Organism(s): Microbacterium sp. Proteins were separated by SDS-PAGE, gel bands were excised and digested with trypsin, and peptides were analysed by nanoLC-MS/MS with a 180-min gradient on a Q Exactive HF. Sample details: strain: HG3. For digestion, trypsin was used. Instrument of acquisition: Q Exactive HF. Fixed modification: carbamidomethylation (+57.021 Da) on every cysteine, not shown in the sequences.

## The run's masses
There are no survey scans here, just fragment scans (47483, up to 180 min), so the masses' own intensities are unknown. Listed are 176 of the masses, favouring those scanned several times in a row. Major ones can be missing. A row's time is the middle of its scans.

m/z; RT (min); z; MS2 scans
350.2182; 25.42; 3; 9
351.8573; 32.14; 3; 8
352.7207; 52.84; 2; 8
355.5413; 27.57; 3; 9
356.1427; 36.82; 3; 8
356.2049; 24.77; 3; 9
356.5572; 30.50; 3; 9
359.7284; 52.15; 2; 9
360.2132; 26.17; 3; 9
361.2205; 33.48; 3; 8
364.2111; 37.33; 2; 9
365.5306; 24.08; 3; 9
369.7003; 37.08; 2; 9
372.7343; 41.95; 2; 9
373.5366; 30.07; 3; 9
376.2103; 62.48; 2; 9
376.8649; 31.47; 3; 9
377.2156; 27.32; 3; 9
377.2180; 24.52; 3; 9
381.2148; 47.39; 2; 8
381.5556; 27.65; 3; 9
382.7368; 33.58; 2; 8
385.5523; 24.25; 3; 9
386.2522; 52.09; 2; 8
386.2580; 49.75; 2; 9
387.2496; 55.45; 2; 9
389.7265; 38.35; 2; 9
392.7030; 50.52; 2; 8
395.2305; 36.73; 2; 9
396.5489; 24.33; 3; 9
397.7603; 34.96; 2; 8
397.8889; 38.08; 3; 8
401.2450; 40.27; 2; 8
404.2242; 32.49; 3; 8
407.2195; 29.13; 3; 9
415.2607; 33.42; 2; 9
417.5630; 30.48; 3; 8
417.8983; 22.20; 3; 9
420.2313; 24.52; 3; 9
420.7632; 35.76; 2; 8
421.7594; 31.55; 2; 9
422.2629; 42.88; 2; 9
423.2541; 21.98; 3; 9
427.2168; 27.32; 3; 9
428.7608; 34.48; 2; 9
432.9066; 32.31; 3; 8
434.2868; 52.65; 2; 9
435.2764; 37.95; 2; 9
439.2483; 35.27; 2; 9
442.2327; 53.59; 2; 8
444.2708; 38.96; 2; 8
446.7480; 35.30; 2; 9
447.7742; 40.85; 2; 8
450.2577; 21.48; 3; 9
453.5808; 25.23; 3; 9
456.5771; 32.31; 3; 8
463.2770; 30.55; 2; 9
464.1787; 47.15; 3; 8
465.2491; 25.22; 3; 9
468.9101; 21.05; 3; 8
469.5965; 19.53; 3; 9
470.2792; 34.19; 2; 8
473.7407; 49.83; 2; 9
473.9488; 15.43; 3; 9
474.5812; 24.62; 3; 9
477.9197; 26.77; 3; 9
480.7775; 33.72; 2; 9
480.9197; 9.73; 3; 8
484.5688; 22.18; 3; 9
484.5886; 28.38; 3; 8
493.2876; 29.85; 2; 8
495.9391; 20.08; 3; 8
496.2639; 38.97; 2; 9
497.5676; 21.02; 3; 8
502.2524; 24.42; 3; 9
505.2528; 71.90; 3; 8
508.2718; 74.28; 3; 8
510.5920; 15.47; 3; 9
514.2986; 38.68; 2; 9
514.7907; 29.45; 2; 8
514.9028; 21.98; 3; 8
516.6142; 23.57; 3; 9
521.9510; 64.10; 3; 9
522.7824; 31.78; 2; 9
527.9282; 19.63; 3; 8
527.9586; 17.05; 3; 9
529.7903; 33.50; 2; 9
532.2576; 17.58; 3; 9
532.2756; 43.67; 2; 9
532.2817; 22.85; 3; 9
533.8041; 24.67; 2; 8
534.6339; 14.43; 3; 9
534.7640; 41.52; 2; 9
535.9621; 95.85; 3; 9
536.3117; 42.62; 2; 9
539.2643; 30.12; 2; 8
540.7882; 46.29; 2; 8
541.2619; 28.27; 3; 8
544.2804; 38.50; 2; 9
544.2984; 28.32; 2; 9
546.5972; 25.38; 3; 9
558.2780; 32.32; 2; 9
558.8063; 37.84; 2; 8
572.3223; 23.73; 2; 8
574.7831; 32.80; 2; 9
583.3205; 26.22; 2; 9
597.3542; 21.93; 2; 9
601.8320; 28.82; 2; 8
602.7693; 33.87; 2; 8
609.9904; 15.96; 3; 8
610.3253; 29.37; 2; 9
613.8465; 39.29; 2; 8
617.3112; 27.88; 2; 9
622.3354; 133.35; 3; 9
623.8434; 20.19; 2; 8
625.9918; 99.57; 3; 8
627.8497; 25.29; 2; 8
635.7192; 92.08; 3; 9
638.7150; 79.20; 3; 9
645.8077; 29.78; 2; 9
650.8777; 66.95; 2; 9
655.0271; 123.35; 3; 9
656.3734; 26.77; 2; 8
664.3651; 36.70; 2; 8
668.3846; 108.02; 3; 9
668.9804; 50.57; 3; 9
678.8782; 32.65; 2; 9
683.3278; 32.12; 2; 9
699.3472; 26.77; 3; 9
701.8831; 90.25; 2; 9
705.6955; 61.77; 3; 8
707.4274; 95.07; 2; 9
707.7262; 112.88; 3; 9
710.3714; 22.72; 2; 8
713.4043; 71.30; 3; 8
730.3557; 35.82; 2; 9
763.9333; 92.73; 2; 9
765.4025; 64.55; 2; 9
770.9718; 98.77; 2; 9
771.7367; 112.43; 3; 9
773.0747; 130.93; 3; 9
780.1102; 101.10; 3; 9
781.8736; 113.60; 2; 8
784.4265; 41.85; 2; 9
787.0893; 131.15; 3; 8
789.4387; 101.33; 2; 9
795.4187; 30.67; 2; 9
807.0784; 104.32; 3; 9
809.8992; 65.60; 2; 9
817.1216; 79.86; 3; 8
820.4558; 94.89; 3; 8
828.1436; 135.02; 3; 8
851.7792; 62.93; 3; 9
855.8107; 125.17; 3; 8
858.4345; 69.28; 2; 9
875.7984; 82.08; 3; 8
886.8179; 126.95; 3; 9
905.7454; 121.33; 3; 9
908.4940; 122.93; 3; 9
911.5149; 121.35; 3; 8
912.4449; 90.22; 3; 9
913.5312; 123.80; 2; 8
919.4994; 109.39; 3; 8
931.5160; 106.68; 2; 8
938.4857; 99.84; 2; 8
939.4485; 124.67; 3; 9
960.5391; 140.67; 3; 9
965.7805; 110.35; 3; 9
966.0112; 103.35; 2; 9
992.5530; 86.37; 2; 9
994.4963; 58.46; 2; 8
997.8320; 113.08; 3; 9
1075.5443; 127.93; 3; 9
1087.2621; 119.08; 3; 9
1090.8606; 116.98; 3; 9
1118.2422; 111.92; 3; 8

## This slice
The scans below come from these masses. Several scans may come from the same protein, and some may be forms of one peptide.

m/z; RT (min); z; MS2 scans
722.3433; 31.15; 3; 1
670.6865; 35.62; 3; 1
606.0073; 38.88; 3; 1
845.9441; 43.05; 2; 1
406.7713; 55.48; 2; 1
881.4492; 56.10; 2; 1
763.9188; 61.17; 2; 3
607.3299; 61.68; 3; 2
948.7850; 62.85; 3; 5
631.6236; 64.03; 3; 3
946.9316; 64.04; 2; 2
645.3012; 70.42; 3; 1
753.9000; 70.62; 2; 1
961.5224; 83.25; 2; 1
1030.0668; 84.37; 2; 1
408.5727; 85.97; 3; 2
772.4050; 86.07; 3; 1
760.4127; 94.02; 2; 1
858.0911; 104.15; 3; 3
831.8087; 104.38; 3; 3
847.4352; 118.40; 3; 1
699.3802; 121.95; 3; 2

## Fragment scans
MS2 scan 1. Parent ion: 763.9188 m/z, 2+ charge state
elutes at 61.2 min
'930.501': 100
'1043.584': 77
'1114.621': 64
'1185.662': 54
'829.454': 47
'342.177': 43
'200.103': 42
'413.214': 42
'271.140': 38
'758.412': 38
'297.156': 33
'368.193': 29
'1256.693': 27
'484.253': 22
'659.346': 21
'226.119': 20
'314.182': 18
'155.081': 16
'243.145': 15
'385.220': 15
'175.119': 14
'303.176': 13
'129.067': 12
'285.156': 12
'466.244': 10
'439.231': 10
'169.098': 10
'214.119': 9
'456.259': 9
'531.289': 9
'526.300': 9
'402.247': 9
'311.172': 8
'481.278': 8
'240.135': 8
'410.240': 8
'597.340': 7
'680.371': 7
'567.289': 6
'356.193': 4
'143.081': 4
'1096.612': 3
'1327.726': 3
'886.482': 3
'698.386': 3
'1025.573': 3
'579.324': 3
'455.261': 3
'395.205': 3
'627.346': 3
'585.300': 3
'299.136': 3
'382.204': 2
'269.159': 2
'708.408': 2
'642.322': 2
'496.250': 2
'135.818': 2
Rank 1: GAAAAAALTAVQEVQR [99%]
Protein: Cell division ATP-binding protein FtsE (ftsE, A0A4Y4B7T2, Microbacterium maritypicum)
Labelled peaks:
'930.501': 100 = y8
'1043.584': 77 = y9
'1114.621': 64 = y10
'1185.662': 54 = y11
'829.454': 47 = y7
'342.177': 43 = b5
'200.103': 42 = b3
'413.214': 42 = b6
'271.140': 38 = b4
'758.412': 38 = y6
'297.156': 33 = ?
'368.193': 29 = ?
'1256.693': 27 = y12
'484.253': 22 = b7
'659.346': 21 = y5
'226.119': 20 = ?
'314.182': 18 = a5
'155.081': 16 = ?
'243.145': 15 = a4
'385.220': 15 = y3-NH3
'175.119': 14 = y1
'303.176': 13 = y2
'129.067': 12 = b2
'285.156': 12 = int AAAA
'466.244': 10 = b7-H2O
'439.231': 10 = ?
'169.098': 10 = ?
'214.119': 9 = int AAA
'456.259': 9 = a7
'531.289': 9 = y4
'526.300': 9 = ?
'402.247': 9 = y3
'311.172': 8 = ?
'481.278': 8 = ?
'240.135': 8 = ?
'410.240': 8 = ?
'597.340': 7 = b8
'680.371': 7 = b9-H2O
'567.289': 6 = ?
'356.193': 4 = ?
'143.081': 4 = int AA
'1096.612': 3 = y10-H2O
'1327.726': 3 = y13
'886.482': 3 = ?
'698.386': 3 = b9
'1025.573': 3 = y9-H2O
'579.324': 3 = b8-H2O
'455.261': 3 = ?
'395.205': 3 = b6-H2O
'627.346': 3 = ?
'585.300': 3 = ?
'299.136': 3 = ?
'382.204': 2 = ?
'269.159': 2 = ?
'708.408': 2 = ?
'642.322': 2 = y5-NH3
'496.250': 2 = ?
'135.818': 2 = ?

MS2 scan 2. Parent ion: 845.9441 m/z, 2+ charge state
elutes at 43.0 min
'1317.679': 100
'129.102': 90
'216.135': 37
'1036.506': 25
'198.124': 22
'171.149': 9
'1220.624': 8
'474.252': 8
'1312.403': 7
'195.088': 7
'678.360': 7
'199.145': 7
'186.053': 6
Rank 1: GTSKPALSGVDFEVQR [90%]
Protein: Cell division ATP-binding protein FtsE (ftsE, A0A4Y4B7T2, Microbacterium maritypicum)
Labelled peaks:
'1317.679': 100 = y12
'129.102': 90 = ?
'216.135': 37 = int SK
'1036.506': 25 = y9
'198.124': 22 = int SK-H2O
'171.149': 9 = ?
'1220.624': 8 = y11
'474.252': 8 = ?
'1312.403': 7 = ?
'195.088': 7 = ?
'678.360': 7 = y5
'199.145': 7 = ?
'186.053': 6 = ?

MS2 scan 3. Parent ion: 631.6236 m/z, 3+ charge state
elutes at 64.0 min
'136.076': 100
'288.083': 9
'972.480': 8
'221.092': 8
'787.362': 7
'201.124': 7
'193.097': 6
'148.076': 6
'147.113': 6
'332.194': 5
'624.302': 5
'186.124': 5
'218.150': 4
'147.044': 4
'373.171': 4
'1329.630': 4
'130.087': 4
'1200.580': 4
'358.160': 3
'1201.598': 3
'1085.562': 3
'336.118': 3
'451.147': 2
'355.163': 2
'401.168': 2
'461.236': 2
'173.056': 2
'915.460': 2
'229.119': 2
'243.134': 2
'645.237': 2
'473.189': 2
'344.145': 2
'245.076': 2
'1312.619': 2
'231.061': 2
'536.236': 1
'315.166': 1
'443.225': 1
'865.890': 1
Rank 1: YGDDIEDLGKYYENAK [99%]
Labelled peaks:
'136.076': 100 = imm Y
'288.083': 9 = int GDD
'972.480': 8 = y8
'221.092': 8 = b2
'787.362': 7 = y6
'201.124': 7 = y2-NH3
'193.097': 6 = a2
'148.076': 6 = ?
'147.113': 6 = y1
'332.194': 5 = y3
'624.302': 5 = y5
'186.124': 5 = int GK
'218.150': 4 = y2
'147.044': 4 = ?
'373.171': 4 = ?
'1329.630': 4 = y11
'130.087': 4 = y1-NH3
'1200.580': 4 = y10
'358.160': 3 = int DIE
'1201.598': 3 = ?
'1085.562': 3 = y9
'336.118': 3 = b3
'451.147': 2 = b4
'355.163': 2 = ?
'401.168': 2 = int GDDI
'461.236': 2 = y4
'173.056': 2 = int GD
'915.460': 2 = y7
'229.119': 2 = int DI
'243.134': 2 = int IE
'645.237': 2 = ?
'473.189': 2 = int DDIE
'344.145': 2 = int DDI
'245.076': 2 = int ED
'1312.619': 2 = y11-NH3
'231.061': 2 = int DD
'536.236': 1 = ?
'315.166': 1 = y3-NH3
'443.225': 1 = y4-H2O
'865.890': 1 = ?

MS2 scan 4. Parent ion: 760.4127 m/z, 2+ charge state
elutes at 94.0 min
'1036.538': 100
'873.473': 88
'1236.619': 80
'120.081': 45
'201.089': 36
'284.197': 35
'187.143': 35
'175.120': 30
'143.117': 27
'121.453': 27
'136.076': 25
Rank 1: LGIAEYLSAQLGER [90%]
Labelled peaks:
'1036.538': 100 = y9
'873.473': 88 = y8
'1236.619': 80 = y11
'120.081': 45 = ?
'201.089': 36 = ?
'284.197': 35 = b3
'187.143': 35 = ?
'175.120': 30 = y1
'143.117': 27 = a2
'121.453': 27 = ?
'136.076': 25 = imm Y

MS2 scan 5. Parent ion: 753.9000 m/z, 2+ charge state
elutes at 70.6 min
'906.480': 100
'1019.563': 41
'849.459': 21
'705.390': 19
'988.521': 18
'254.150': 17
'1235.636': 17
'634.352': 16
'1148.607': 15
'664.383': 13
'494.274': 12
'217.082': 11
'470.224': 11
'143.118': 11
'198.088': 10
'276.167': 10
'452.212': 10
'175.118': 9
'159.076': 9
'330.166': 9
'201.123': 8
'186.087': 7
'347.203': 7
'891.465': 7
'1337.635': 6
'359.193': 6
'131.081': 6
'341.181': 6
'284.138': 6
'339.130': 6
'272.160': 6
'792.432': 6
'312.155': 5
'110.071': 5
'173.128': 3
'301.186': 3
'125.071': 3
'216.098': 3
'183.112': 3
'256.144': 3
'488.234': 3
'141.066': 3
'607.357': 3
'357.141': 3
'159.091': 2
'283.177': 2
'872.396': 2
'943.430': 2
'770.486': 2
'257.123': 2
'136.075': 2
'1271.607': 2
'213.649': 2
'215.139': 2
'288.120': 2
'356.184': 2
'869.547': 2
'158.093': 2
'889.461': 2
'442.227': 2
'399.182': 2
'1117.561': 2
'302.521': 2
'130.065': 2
Rank 1: ASLSEIGGQGIFATR [99%]
Protein: Hydroxymethylbilane synthase (hemC, A0ACD4B553, Microbacterium maritypicum)
Labelled peaks:
'906.480': 100 = y9
'1019.563': 41 = y10
'849.459': 21 = y8
'705.390': 19 = ?
'988.521': 18 = ?
'254.150': 17 = b3-H2O
'1235.636': 17 = y12
'634.352': 16 = ?
'1148.607': 15 = y11
'664.383': 13 = y6
'494.274': 12 = y4
'217.082': 11 = int SE
'470.224': 11 = b5-H2O
'143.118': 11 = ?
'198.088': 10 = ?
'276.167': 10 = y2
'452.212': 10 = ?
'175.118': 9 = y1
'159.076': 9 = b2
'330.166': 9 = int LSE
'201.123': 8 = int SL
'186.087': 7 = int GQ
'347.203': 7 = y3
'891.465': 7 = ?
'1337.635': 6 = ?
'359.193': 6 = b4
'131.081': 6 = a2
'341.181': 6 = b4-H2O
'284.138': 6 = ?
'339.130': 6 = ?
'272.160': 6 = b3
'792.432': 6 = y7
'312.155': 5 = int LSE-H2O
'110.071': 5 = ?
'173.128': 3 = int SL-CO
'301.186': 3 = ?
'125.071': 3 = ?
'216.098': 3 = ?
'183.112': 3 = int SL-H2O
'256.144': 3 = ?
'488.234': 3 = b5
'141.066': 3 = b2-H2O
'607.357': 3 = y5
'357.141': 3 = ?
'159.091': 2 = ?
'283.177': 2 = ?
'872.396': 2 = ?
'943.430': 2 = ?
'770.486': 2 = ?
'257.123': 2 = ?
'136.075': 2 = ?
'1271.607': 2 = ?
'213.649': 2 = ?
'215.139': 2 = ?
'288.120': 2 = ?
'356.184': 2 = ?
'869.547': 2 = ?
'158.093': 2 = y1-NH3
'889.461': 2 = y9-NH3
'442.227': 2 = ?
'399.182': 2 = ?
'1117.561': 2 = ?
'302.521': 2 = ?
'130.065': 2 = ?
Likely interfering peptide: GTGIANAISHGYEPWAGSITTR, 3+, precursor 753.71. Ions: b3 216.098, y6 634.352, y7 705.390, y8 891.465, y9 988.521, y10 1117.561, b13 1271.607

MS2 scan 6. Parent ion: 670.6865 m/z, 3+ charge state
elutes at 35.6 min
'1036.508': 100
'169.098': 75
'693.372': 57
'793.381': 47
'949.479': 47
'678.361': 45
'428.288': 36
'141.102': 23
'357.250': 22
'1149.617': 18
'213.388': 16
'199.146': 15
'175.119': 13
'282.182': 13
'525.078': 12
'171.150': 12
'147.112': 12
Rank 1: YRGTSKPALSGVDFEVQR [90%]
Protein: Cell division ATP-binding protein FtsE (ftsE, A0A4Y4B7T2, Microbacterium maritypicum)
Labelled peaks:
'1036.508': 100 = y9
'169.098': 75 = int PA
'693.372': 57 = b6
'793.381': 47 = y6
'949.479': 47 = y8
'678.361': 45 = y5
'428.288': 36 = ?
'141.102': 23 = int PA-CO
'357.250': 22 = ?
'1149.617': 18 = ?
'213.388': 16 = ?
'199.146': 15 = ?
'175.119': 13 = y1
'282.182': 13 = int PAL
'525.078': 12 = ?
'171.150': 12 = ?
'147.112': 12 = ?

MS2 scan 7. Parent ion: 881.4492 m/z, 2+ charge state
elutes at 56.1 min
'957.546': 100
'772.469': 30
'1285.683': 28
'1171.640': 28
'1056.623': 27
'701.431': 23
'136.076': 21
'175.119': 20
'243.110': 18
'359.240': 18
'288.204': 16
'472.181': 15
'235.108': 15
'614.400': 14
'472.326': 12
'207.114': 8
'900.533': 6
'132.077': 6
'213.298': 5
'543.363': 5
Rank 1: AYNQNDVGQASAALALR [99%]
Labelled peaks:
'957.546': 100 = y10
'772.469': 30 = y8
'1285.683': 28 = y13
'1171.640': 28 = y12
'1056.623': 27 = y11
'701.431': 23 = y7
'136.076': 21 = imm Y
'175.119': 20 = y1
'243.110': 18 = int NQ
'359.240': 18 = y3
'288.204': 16 = y2
'472.181': 15 = int NQND
'235.108': 15 = b2
'614.400': 14 = y6
'472.326': 12 = y4
'207.114': 8 = a2
'900.533': 6 = y9
'132.077': 6 = ?
'213.298': 5 = ?
'543.363': 5 = y5

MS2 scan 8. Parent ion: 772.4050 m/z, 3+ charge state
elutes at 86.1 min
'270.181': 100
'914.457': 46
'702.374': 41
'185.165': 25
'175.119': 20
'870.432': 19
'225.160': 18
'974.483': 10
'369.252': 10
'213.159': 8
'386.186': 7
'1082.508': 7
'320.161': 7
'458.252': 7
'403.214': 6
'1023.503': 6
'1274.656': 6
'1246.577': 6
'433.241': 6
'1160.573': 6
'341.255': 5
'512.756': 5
Rank 1: GVIVYPEGTLTRDPDLWPMR [90%]
Protein: a variant or close relative of Lysophospholipid acyltransferase family protein (PWF71_09120, A0AAJ5SGR9, Microbacterium maritypicum)
Labelled peaks:
'270.181': 100 = b3
'914.457': 46 = y7
'702.374': 41 = y5
'185.165': 25 = int VI-CO
'175.119': 20 = y1
'870.432': 19 = ?
'225.160': 18 = ?
'974.483': 10 = ?
'369.252': 10 = b4
'213.159': 8 = int VI
'386.186': 7 = y3-NH3
'1082.508': 7 = ?
'320.161': 7 = ?
'458.252': 7 = ?
'403.214': 6 = y3
'1023.503': 6 = y17 2+
'1274.656': 6 = ?
'1246.577': 6 = ?
'433.241': 6 = ?
'1160.573': 6 = ?
'341.255': 5 = a4
'512.756': 5 = ?

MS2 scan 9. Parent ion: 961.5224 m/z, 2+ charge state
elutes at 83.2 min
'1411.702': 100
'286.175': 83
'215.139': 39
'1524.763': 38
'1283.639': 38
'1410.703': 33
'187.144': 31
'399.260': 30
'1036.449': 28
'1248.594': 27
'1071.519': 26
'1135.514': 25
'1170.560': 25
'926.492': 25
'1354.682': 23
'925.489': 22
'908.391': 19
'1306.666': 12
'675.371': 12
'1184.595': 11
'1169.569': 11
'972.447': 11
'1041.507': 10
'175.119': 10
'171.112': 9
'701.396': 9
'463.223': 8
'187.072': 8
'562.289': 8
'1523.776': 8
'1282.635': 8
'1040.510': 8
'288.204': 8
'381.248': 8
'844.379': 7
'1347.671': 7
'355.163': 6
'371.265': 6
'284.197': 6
Rank 1: TLALLGALEDSHGVQELR [99%]
Labelled peaks:
'1411.702': 100 = ?
'286.175': 83 = b3
'215.139': 39 = b2
'1524.763': 38 = ?
'1283.639': 38 = ?
'1410.703': 33 = y13
'187.144': 31 = a2
'399.260': 30 = b4
'1036.449': 28 = ?
'1248.594': 27 = ?
'1071.519': 26 = ?
'1135.514': 25 = ?
'1170.560': 25 = ?
'926.492': 25 = y8 iso1
'1354.682': 23 = ?
'925.489': 22 = y8
'908.391': 19 = ?
'1306.666': 12 = ?
'675.371': 12 = ?
'1184.595': 11 = ?
'1169.569': 11 = y10
'972.447': 11 = ?
'1041.507': 10 = y9 iso1
'175.119': 10 = y1
'171.112': 9 = ?
'701.396': 9 = y6
'463.223': 8 = ?
'187.072': 8 = ?
'562.289': 8 = ?
'1523.776': 8 = y14
'1282.635': 8 = y11
'1040.510': 8 = y9
'288.204': 8 = y2
'381.248': 8 = b4-H2O
'844.379': 7 = ?
'1347.671': 7 = ?
'355.163': 6 = ?
'371.265': 6 = a4
'284.197': 6 = int LLG

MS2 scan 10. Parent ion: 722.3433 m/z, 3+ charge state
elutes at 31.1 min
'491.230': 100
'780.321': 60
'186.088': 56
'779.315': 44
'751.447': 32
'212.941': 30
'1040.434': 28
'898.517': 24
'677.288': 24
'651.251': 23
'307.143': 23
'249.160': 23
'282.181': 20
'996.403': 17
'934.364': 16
Rank 1: ANGVKPALFSANSEGACPSCK [90%]
Protein: Excinuclease ABC subunit UvrA (NMQ05_09100, A0ACD4BBH0, Microbacterium maritypicum)
Labelled peaks:
'491.230': 100 = y4
'780.321': 60 = ?
'186.088': 56 = b2
'779.315': 44 = y7
'751.447': 32 = b8
'212.941': 30 = ?
'1040.434': 28 = ?
'898.517': 24 = b9
'677.288': 24 = ?
'651.251': 23 = ?
'307.143': 23 = y2
'249.160': 23 = ?
'282.181': 20 = int PAL
'996.403': 17 = ?
'934.364': 16 = ?

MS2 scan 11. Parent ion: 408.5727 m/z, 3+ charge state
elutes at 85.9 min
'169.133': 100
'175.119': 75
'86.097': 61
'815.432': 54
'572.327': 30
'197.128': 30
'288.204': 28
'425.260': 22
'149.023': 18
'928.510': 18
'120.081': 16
Rank 1: VPVLGWFLHR [99%]
Protein: Lysophospholipid acyltransferase family protein (PWF71_09120, A0AAJ5SGR9, Microbacterium maritypicum)
Labelled peaks:
'169.133': 100 = a2
'175.119': 75 = y1
'86.097': 61 = imm L/I
'815.432': 54 = y6
'572.327': 30 = y4
'197.128': 30 = b2
'288.204': 28 = ?
'425.260': 22 = y3
'149.023': 18 = ?
'928.510': 18 = y7
'120.081': 16 = imm F

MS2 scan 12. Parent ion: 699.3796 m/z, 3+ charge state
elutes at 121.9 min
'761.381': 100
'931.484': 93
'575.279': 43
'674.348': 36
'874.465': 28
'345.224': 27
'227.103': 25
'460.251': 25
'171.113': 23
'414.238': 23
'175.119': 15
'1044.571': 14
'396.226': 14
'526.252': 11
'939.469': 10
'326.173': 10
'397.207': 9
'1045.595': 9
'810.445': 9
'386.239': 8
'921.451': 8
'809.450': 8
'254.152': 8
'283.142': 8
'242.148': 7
Rank 1: AGLTAPEVAELLGISVDDVAR [99%]
Labelled peaks:
'761.381': 100 = y7
'931.484': 93 = y9
'575.279': 43 = y5
'674.348': 36 = y6
'874.465': 28 = y8
'345.224': 27 = y3
'227.103': 25 = int PE
'460.251': 25 = y4
'171.113': 23 = int GL
'414.238': 23 = b5
'175.119': 15 = y1
'1044.571': 14 = y10
'396.226': 14 = b5-H2O
'526.252': 11 = int PEVAE
'939.469': 10 = b10
'326.173': 10 = int PEV
'397.207': 9 = int APEV
'1045.595': 9 = ?
'810.445': 9 = b9
'386.239': 8 = a5
'921.451': 8 = ?
'809.450': 8 = ?
'254.152': 8 = ?
'283.142': 8 = ?
'242.148': 7 = b3

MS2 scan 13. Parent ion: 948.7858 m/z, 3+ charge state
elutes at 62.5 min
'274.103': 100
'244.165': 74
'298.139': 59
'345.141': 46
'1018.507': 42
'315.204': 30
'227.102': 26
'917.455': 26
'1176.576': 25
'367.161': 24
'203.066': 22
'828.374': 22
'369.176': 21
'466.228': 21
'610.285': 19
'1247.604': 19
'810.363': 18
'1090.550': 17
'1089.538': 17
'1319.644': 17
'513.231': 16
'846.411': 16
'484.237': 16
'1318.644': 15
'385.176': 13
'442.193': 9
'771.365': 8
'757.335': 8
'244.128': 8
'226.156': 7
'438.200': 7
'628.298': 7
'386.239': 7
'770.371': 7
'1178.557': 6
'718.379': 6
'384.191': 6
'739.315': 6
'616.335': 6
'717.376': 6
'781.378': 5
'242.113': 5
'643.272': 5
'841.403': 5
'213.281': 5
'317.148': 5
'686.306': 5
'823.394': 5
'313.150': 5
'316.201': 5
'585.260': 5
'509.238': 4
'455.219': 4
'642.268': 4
Rank 1: SDAAPEASVPAEASATAAASATAETTEAAPK [99%]
Labelled peaks:
'274.103': 100 = b3
'244.165': 74 = y2
'298.139': 59 = int APE
'345.141': 46 = b4
'1018.507': 42 = y10
'315.204': 30 = y3
'227.102': 26 = int PE
'917.455': 26 = y9
'1176.576': 25 = y12
'367.161': 24 = ?
'203.066': 22 = b2
'828.374': 22 = b9
'369.176': 21 = int AAPE
'466.228': 21 = ?
'610.285': 19 = ?
'1247.604': 19 = y13
'810.363': 18 = b9-H2O
'1090.550': 17 = y11 iso1
'1089.538': 17 = y11
'1319.644': 17 = y14 iso1
'513.231': 16 = ?
'846.411': 16 = y8
'484.237': 16 = int PEASV
'1318.644': 15 = y14
'385.176': 13 = ?
'442.193': 9 = b5
'771.365': 8 = ?
'757.335': 8 = ?
'244.128': 8 = int ATA
'226.156': 7 = y2-H2O
'438.200': 7 = ?
'628.298': 7 = ?
'386.239': 7 = y4
'770.371': 7 = ?
'1178.557': 6 = ?
'718.379': 6 = ?
'384.191': 6 = ?
'739.315': 6 = ?
'616.335': 6 = y6
'717.376': 6 = y7
'781.378': 5 = y17 2+
'242.113': 5 = ?
'643.272': 5 = ?
'841.403': 5 = ?
'213.281': 5 = ?
'317.148': 5 = ?
'686.306': 5 = ?
'823.394': 5 = ?
'313.150': 5 = ?
'316.201': 5 = ?
'585.260': 5 = ?
'509.238': 4 = ?
'455.219': 4 = ?
'642.268': 4 = b7

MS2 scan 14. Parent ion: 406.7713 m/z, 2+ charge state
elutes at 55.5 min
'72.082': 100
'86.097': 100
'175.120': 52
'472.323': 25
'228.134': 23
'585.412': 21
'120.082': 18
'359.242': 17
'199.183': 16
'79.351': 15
Rank 1: AGVLLALR [99%]
Protein: Transcriptional regulator (MLI01_21300, A0A4Y4B5W1, Microbacterium maritypicum)
Labelled peaks:
'72.082': 100 = imm V
'86.097': 100 = imm L/I
'175.120': 52 = y1
'472.323': 25 = y4
'228.134': 23 = b3
'585.412': 21 = y5
'120.082': 18 = ?
'359.242': 17 = y3
'199.183': 16 = ?
'79.351': 15 = ?

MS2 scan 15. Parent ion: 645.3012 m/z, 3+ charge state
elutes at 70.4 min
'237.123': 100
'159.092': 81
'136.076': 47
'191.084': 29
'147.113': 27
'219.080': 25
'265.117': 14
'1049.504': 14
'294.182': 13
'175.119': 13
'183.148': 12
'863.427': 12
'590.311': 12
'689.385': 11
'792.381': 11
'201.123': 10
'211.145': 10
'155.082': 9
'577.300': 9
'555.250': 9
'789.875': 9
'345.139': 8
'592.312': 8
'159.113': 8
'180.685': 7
Rank 1: M(+15.99)AELWTHWASQGPEFK [90%]
Labelled peaks:
'237.123': 100 = ?
'159.092': 81 = imm W
'136.076': 47 = ?
'191.084': 29 = a2
'147.113': 27 = y1
'219.080': 25 = b2
'265.117': 14 = ?
'1049.504': 14 = y9
'294.182': 13 = y2
'175.119': 13 = ?
'183.148': 12 = ?
'863.427': 12 = y8
'590.311': 12 = ?
'689.385': 11 = ?
'792.381': 11 = ?
'201.123': 10 = ?
'211.145': 10 = ?
'155.082': 9 = b2-CH4SO
'577.300': 9 = y5
'555.250': 9 = ?
'789.875': 9 = ?
'345.139': 8 = ?
'592.312': 8 = ?
'159.113': 8 = ?
'180.685': 7 = ?

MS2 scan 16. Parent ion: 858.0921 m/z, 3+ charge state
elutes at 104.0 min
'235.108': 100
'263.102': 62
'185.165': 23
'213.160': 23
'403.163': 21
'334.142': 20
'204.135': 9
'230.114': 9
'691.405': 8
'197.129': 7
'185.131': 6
Rank 1: DFASVTQFAADHYEVTVLSSSLGK [60%]; alternatively other [40%]
Labelled peaks:
'235.108': 100 = a2
'263.102': 62 = b2
'185.165': 23 = int VL-CO
'213.160': 23 = int VL
'403.163': 21 = b4-H2O
'334.142': 20 = b3
'204.135': 9 = y2
'230.114': 9 = int TQ
'691.405': 8 = y7
'197.129': 7 = ?
'185.131': 6 = ?

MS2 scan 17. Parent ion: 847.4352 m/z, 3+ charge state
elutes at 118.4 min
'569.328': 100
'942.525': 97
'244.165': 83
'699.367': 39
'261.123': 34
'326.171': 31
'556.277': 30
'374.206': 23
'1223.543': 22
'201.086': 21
Rank 1: AEAQGVTVDEIEWAVPYLPIDPK [60%]; alternatively other [40%]
Labelled peaks:
'569.328': 100 = y5
'942.525': 97 = y8
'244.165': 83 = y2
'699.367': 39 = int PYLPID
'261.123': 34 = int PY
'326.171': 31 = int PID
'556.277': 30 = b6
'374.206': 23 = int PYL
'1223.543': 22 = ?
'201.086': 21 = b2

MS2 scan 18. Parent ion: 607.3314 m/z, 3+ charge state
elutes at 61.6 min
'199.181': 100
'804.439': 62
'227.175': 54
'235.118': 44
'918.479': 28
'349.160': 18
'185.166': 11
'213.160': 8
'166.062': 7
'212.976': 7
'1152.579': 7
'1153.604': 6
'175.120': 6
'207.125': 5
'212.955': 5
Rank 1: IILVNDPHNPTGAVFGR [90%]
Labelled peaks:
'199.181': 100 = a2
'804.439': 62 = y8
'227.175': 54 = b2
'235.118': 44 = int PH
'918.479': 28 = y9
'349.160': 18 = int PHN
'185.166': 11 = int LV-CO
'213.160': 8 = int LV
'166.062': 7 = ?
'212.976': 7 = ?
'1152.579': 7 = y11
'1153.604': 6 = ?
'175.120': 6 = y1
'207.125': 5 = int PH-CO
'212.955': 5 = ?

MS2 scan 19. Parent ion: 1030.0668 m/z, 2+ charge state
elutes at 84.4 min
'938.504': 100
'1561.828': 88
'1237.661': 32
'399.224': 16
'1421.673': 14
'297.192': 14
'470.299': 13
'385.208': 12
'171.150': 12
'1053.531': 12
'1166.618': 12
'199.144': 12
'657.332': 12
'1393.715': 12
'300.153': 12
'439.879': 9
Rank 1: VVADLPAGVALDPALGPGEAAR [90%]
Labelled peaks:
'938.504': 100 = y10
'1561.828': 88 = y17
'1237.661': 32 = y13
'399.224': 16 = int VADL
'1421.673': 14 = ?
'297.192': 14 = ?
'470.299': 13 = ?
'385.208': 12 = b4
'171.150': 12 = a2
'1053.531': 12 = y11
'1166.618': 12 = y12
'199.144': 12 = b2
'657.332': 12 = y7
'1393.715': 12 = ?
'300.153': 12 = int ADL
'439.879': 9 = ?

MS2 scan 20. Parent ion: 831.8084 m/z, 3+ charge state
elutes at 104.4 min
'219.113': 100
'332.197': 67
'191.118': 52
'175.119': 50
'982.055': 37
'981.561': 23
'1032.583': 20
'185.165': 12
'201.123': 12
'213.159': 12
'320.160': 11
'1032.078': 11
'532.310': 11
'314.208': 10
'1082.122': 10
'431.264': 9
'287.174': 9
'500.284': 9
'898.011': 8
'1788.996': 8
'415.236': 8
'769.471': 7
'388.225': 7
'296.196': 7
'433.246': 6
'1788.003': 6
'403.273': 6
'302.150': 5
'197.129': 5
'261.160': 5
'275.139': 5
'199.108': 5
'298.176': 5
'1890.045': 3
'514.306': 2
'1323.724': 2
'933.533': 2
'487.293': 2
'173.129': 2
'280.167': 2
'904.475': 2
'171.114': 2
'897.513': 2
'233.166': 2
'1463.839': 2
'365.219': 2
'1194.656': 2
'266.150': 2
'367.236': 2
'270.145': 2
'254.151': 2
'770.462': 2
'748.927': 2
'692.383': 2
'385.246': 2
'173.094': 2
Rank 1: AFLVTPAPVTLSGELVELRPLDR [90%]
Labelled peaks:
'219.113': 100 = b2
'332.197': 67 = b3
'191.118': 52 = a2
'175.119': 50 = y1
'982.055': 37 = y18 2+ iso1
'981.561': 23 = y18 2+
'1032.583': 20 = y19 2+ iso1
'185.165': 12 = int LV-CO
'201.123': 12 = int VT
'213.159': 12 = int LV
'320.160': 11 = ?
'1032.078': 11 = y19 2+
'532.310': 11 = b5
'314.208': 10 = int LVT
'1082.122': 10 = ?
'431.264': 9 = b4
'287.174': 9 = ?
'500.284': 9 = y4
'898.011': 8 = ?
'1788.996': 8 = ?
'415.236': 8 = ?
'769.471': 7 = y6
'388.225': 7 = ?
'296.196': 7 = int LVT-H2O
'433.246': 6 = ?
'1788.003': 6 = ?
'403.273': 6 = a4
'302.150': 5 = ?
'197.129': 5 = int PV
'261.160': 5 = int FL
'275.139': 5 = ?
'199.108': 5 = int TP
'298.176': 5 = int VTP
'1890.045': 3 = ?
'514.306': 2 = b5-H2O
'1323.724': 2 = ?
'933.533': 2 = ?
'487.293': 2 = ?
'173.129': 2 = int VT-CO
'280.167': 2 = int VTP-H2O
'904.475': 2 = ?
'171.114': 2 = int TP-CO
'897.513': 2 = y16 2+
'233.166': 2 = int FL-CO
'1463.839': 2 = ?
'365.219': 2 = int PAPV
'1194.656': 2 = ?
'266.150': 2 = int PAP
'367.236': 2 = ?
'270.145': 2 = int TPA
'254.151': 2 = ?
'770.462': 2 = ?
'748.927': 2 = y13 2+
'692.383': 2 = y12 2+
'385.246': 2 = ?
'173.094': 2 = ?

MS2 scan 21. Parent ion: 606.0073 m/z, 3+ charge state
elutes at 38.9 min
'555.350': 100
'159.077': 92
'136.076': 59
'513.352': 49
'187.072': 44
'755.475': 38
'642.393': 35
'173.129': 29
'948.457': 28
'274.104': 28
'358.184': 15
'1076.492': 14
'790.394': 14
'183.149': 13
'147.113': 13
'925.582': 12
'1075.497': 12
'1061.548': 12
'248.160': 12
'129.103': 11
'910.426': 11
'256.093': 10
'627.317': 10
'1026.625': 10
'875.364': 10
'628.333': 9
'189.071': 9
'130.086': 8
Rank 1: RSNPATYTGLLEPIRK [99%]
Protein: Excinuclease ABC subunit UvrA (NMQ05_09100, A0ACD4BBH0, Microbacterium maritypicum)
Labelled peaks:
'555.350': 100 = ?
'159.077': 92 = int TG
'136.076': 59 = imm Y
'513.352': 49 = y4
'187.072': 44 = ?
'755.475': 38 = y6
'642.393': 35 = y5
'173.129': 29 = ?
'948.457': 28 = b9
'274.104': 28 = ?
'358.184': 15 = b3
'1076.492': 14 = ?
'790.394': 14 = b7
'183.149': 13 = ?
'147.113': 13 = y1
'925.582': 12 = y8
'1075.497': 12 = ?
'1061.548': 12 = b10
'248.160': 12 = ?
'129.103': 11 = y1-H2O
'910.426': 11 = ?
'256.093': 10 = ?
'627.317': 10 = b6
'1026.625': 10 = y9
'875.364': 10 = ?
'628.333': 9 = ?
'189.071': 9 = ?
'130.086': 8 = y1-NH3

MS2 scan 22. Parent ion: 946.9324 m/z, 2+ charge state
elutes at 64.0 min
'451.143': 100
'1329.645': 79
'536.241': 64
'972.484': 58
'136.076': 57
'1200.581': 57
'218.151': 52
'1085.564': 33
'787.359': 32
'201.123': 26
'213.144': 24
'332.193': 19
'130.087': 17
The same neutral mass as scan 3, at another charge and at about the same time. The peaks in common include that scan's b4, y2, y3, y6, y8, y9, y10 and y11.
Rank 1: YGDDIEDLGKYYENAK [99%]
Labelled peaks:
'451.143': 100 = b4
'1329.645': 79 = y11
'536.241': 64 = ?
'972.484': 58 = y8
'136.076': 57 = imm Y
'1200.581': 57 = y10
'218.151': 52 = y2
'1085.564': 33 = y9
'787.359': 32 = y6
'201.123': 26 = y2-NH3
'213.144': 24 = ?
'332.193': 19 = y3
'130.087': 17 = y1-NH3

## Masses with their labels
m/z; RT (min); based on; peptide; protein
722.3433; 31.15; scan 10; ANGVKPALFSANSEGACPSCK; Excinuclease ABC subunit UvrA (A0ACD4BBH0)
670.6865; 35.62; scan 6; YRGTSKPALSGVDFEVQR; ftsE
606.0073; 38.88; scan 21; RSNPATYTGLLEPIRK; Excinuclease ABC subunit UvrA (A0ACD4BBH0)
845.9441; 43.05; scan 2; GTSKPALSGVDFEVQR; ftsE
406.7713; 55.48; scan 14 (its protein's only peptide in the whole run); AGVLLALR; Transcriptional regulator (A0A4Y4B5W1) (rests on one peptide)
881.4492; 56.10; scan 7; AYNQNDVGQASAALALR; -
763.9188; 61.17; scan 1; GAAAAAALTAVQEVQR; ftsE
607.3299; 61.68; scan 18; IILVNDPHNPTGAVFGR; -
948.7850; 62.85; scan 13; SDAAPEASVPAEASATAAASATAETTEAAPK; -
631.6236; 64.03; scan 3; YGDDIEDLGKYYENAK; -
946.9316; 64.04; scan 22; YGDDIEDLGKYYENAK; -
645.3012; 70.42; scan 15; M(+15.99)AELWTHWASQGPEFK; -
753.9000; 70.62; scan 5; ASLSEIGGQGIFATR; hemC
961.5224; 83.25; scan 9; TLALLGALEDSHGVQELR; -
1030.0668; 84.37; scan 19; VVADLPAGVALDPALGPGEAAR; -
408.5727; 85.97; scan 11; VPVLGWFLHR; Lysophospholipid acyltransferase family protein (A0AAJ5SGR9)
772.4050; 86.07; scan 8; GVIVYPEGTLTRDPDLWPMR; a variant or close relative of Lysophospholipid acyltransferase family protein (A0AAJ5SGR9)
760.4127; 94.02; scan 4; LGIAEYLSAQLGER; -
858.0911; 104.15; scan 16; DFASVTQFAADHYEVTVLSSSLGK (uncertain); -
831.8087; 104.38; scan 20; AFLVTPAPVTLSGELVELRPLDR; -
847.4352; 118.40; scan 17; AEAQGVTVDEIEWAVPYLPIDPK (uncertain); -
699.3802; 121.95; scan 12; AGLTAPEVAELLGISVDDVAR; -

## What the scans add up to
- Scans 1, 2 and 6: 3 peptides of Cell division ATP-binding protein FtsE (ftsE, A0A4Y4B7T2, Microbacterium maritypicum). These scans cover residues 11-28 and 241-256 of its 364 residues.
- Scans 8 and 11: 2 peptides of Lysophospholipid acyltransferase family protein (PWF71_09120, A0AAJ5SGR9, Microbacterium maritypicum) or of its close relatives.
- Scans 10 and 21: 2 peptides of Excinuclease ABC subunit UvrA (NMQ05_09100, A0ACD4BBH0, Microbacterium maritypicum). These scans cover residues 546-561 and 566-586 of its 785 residues.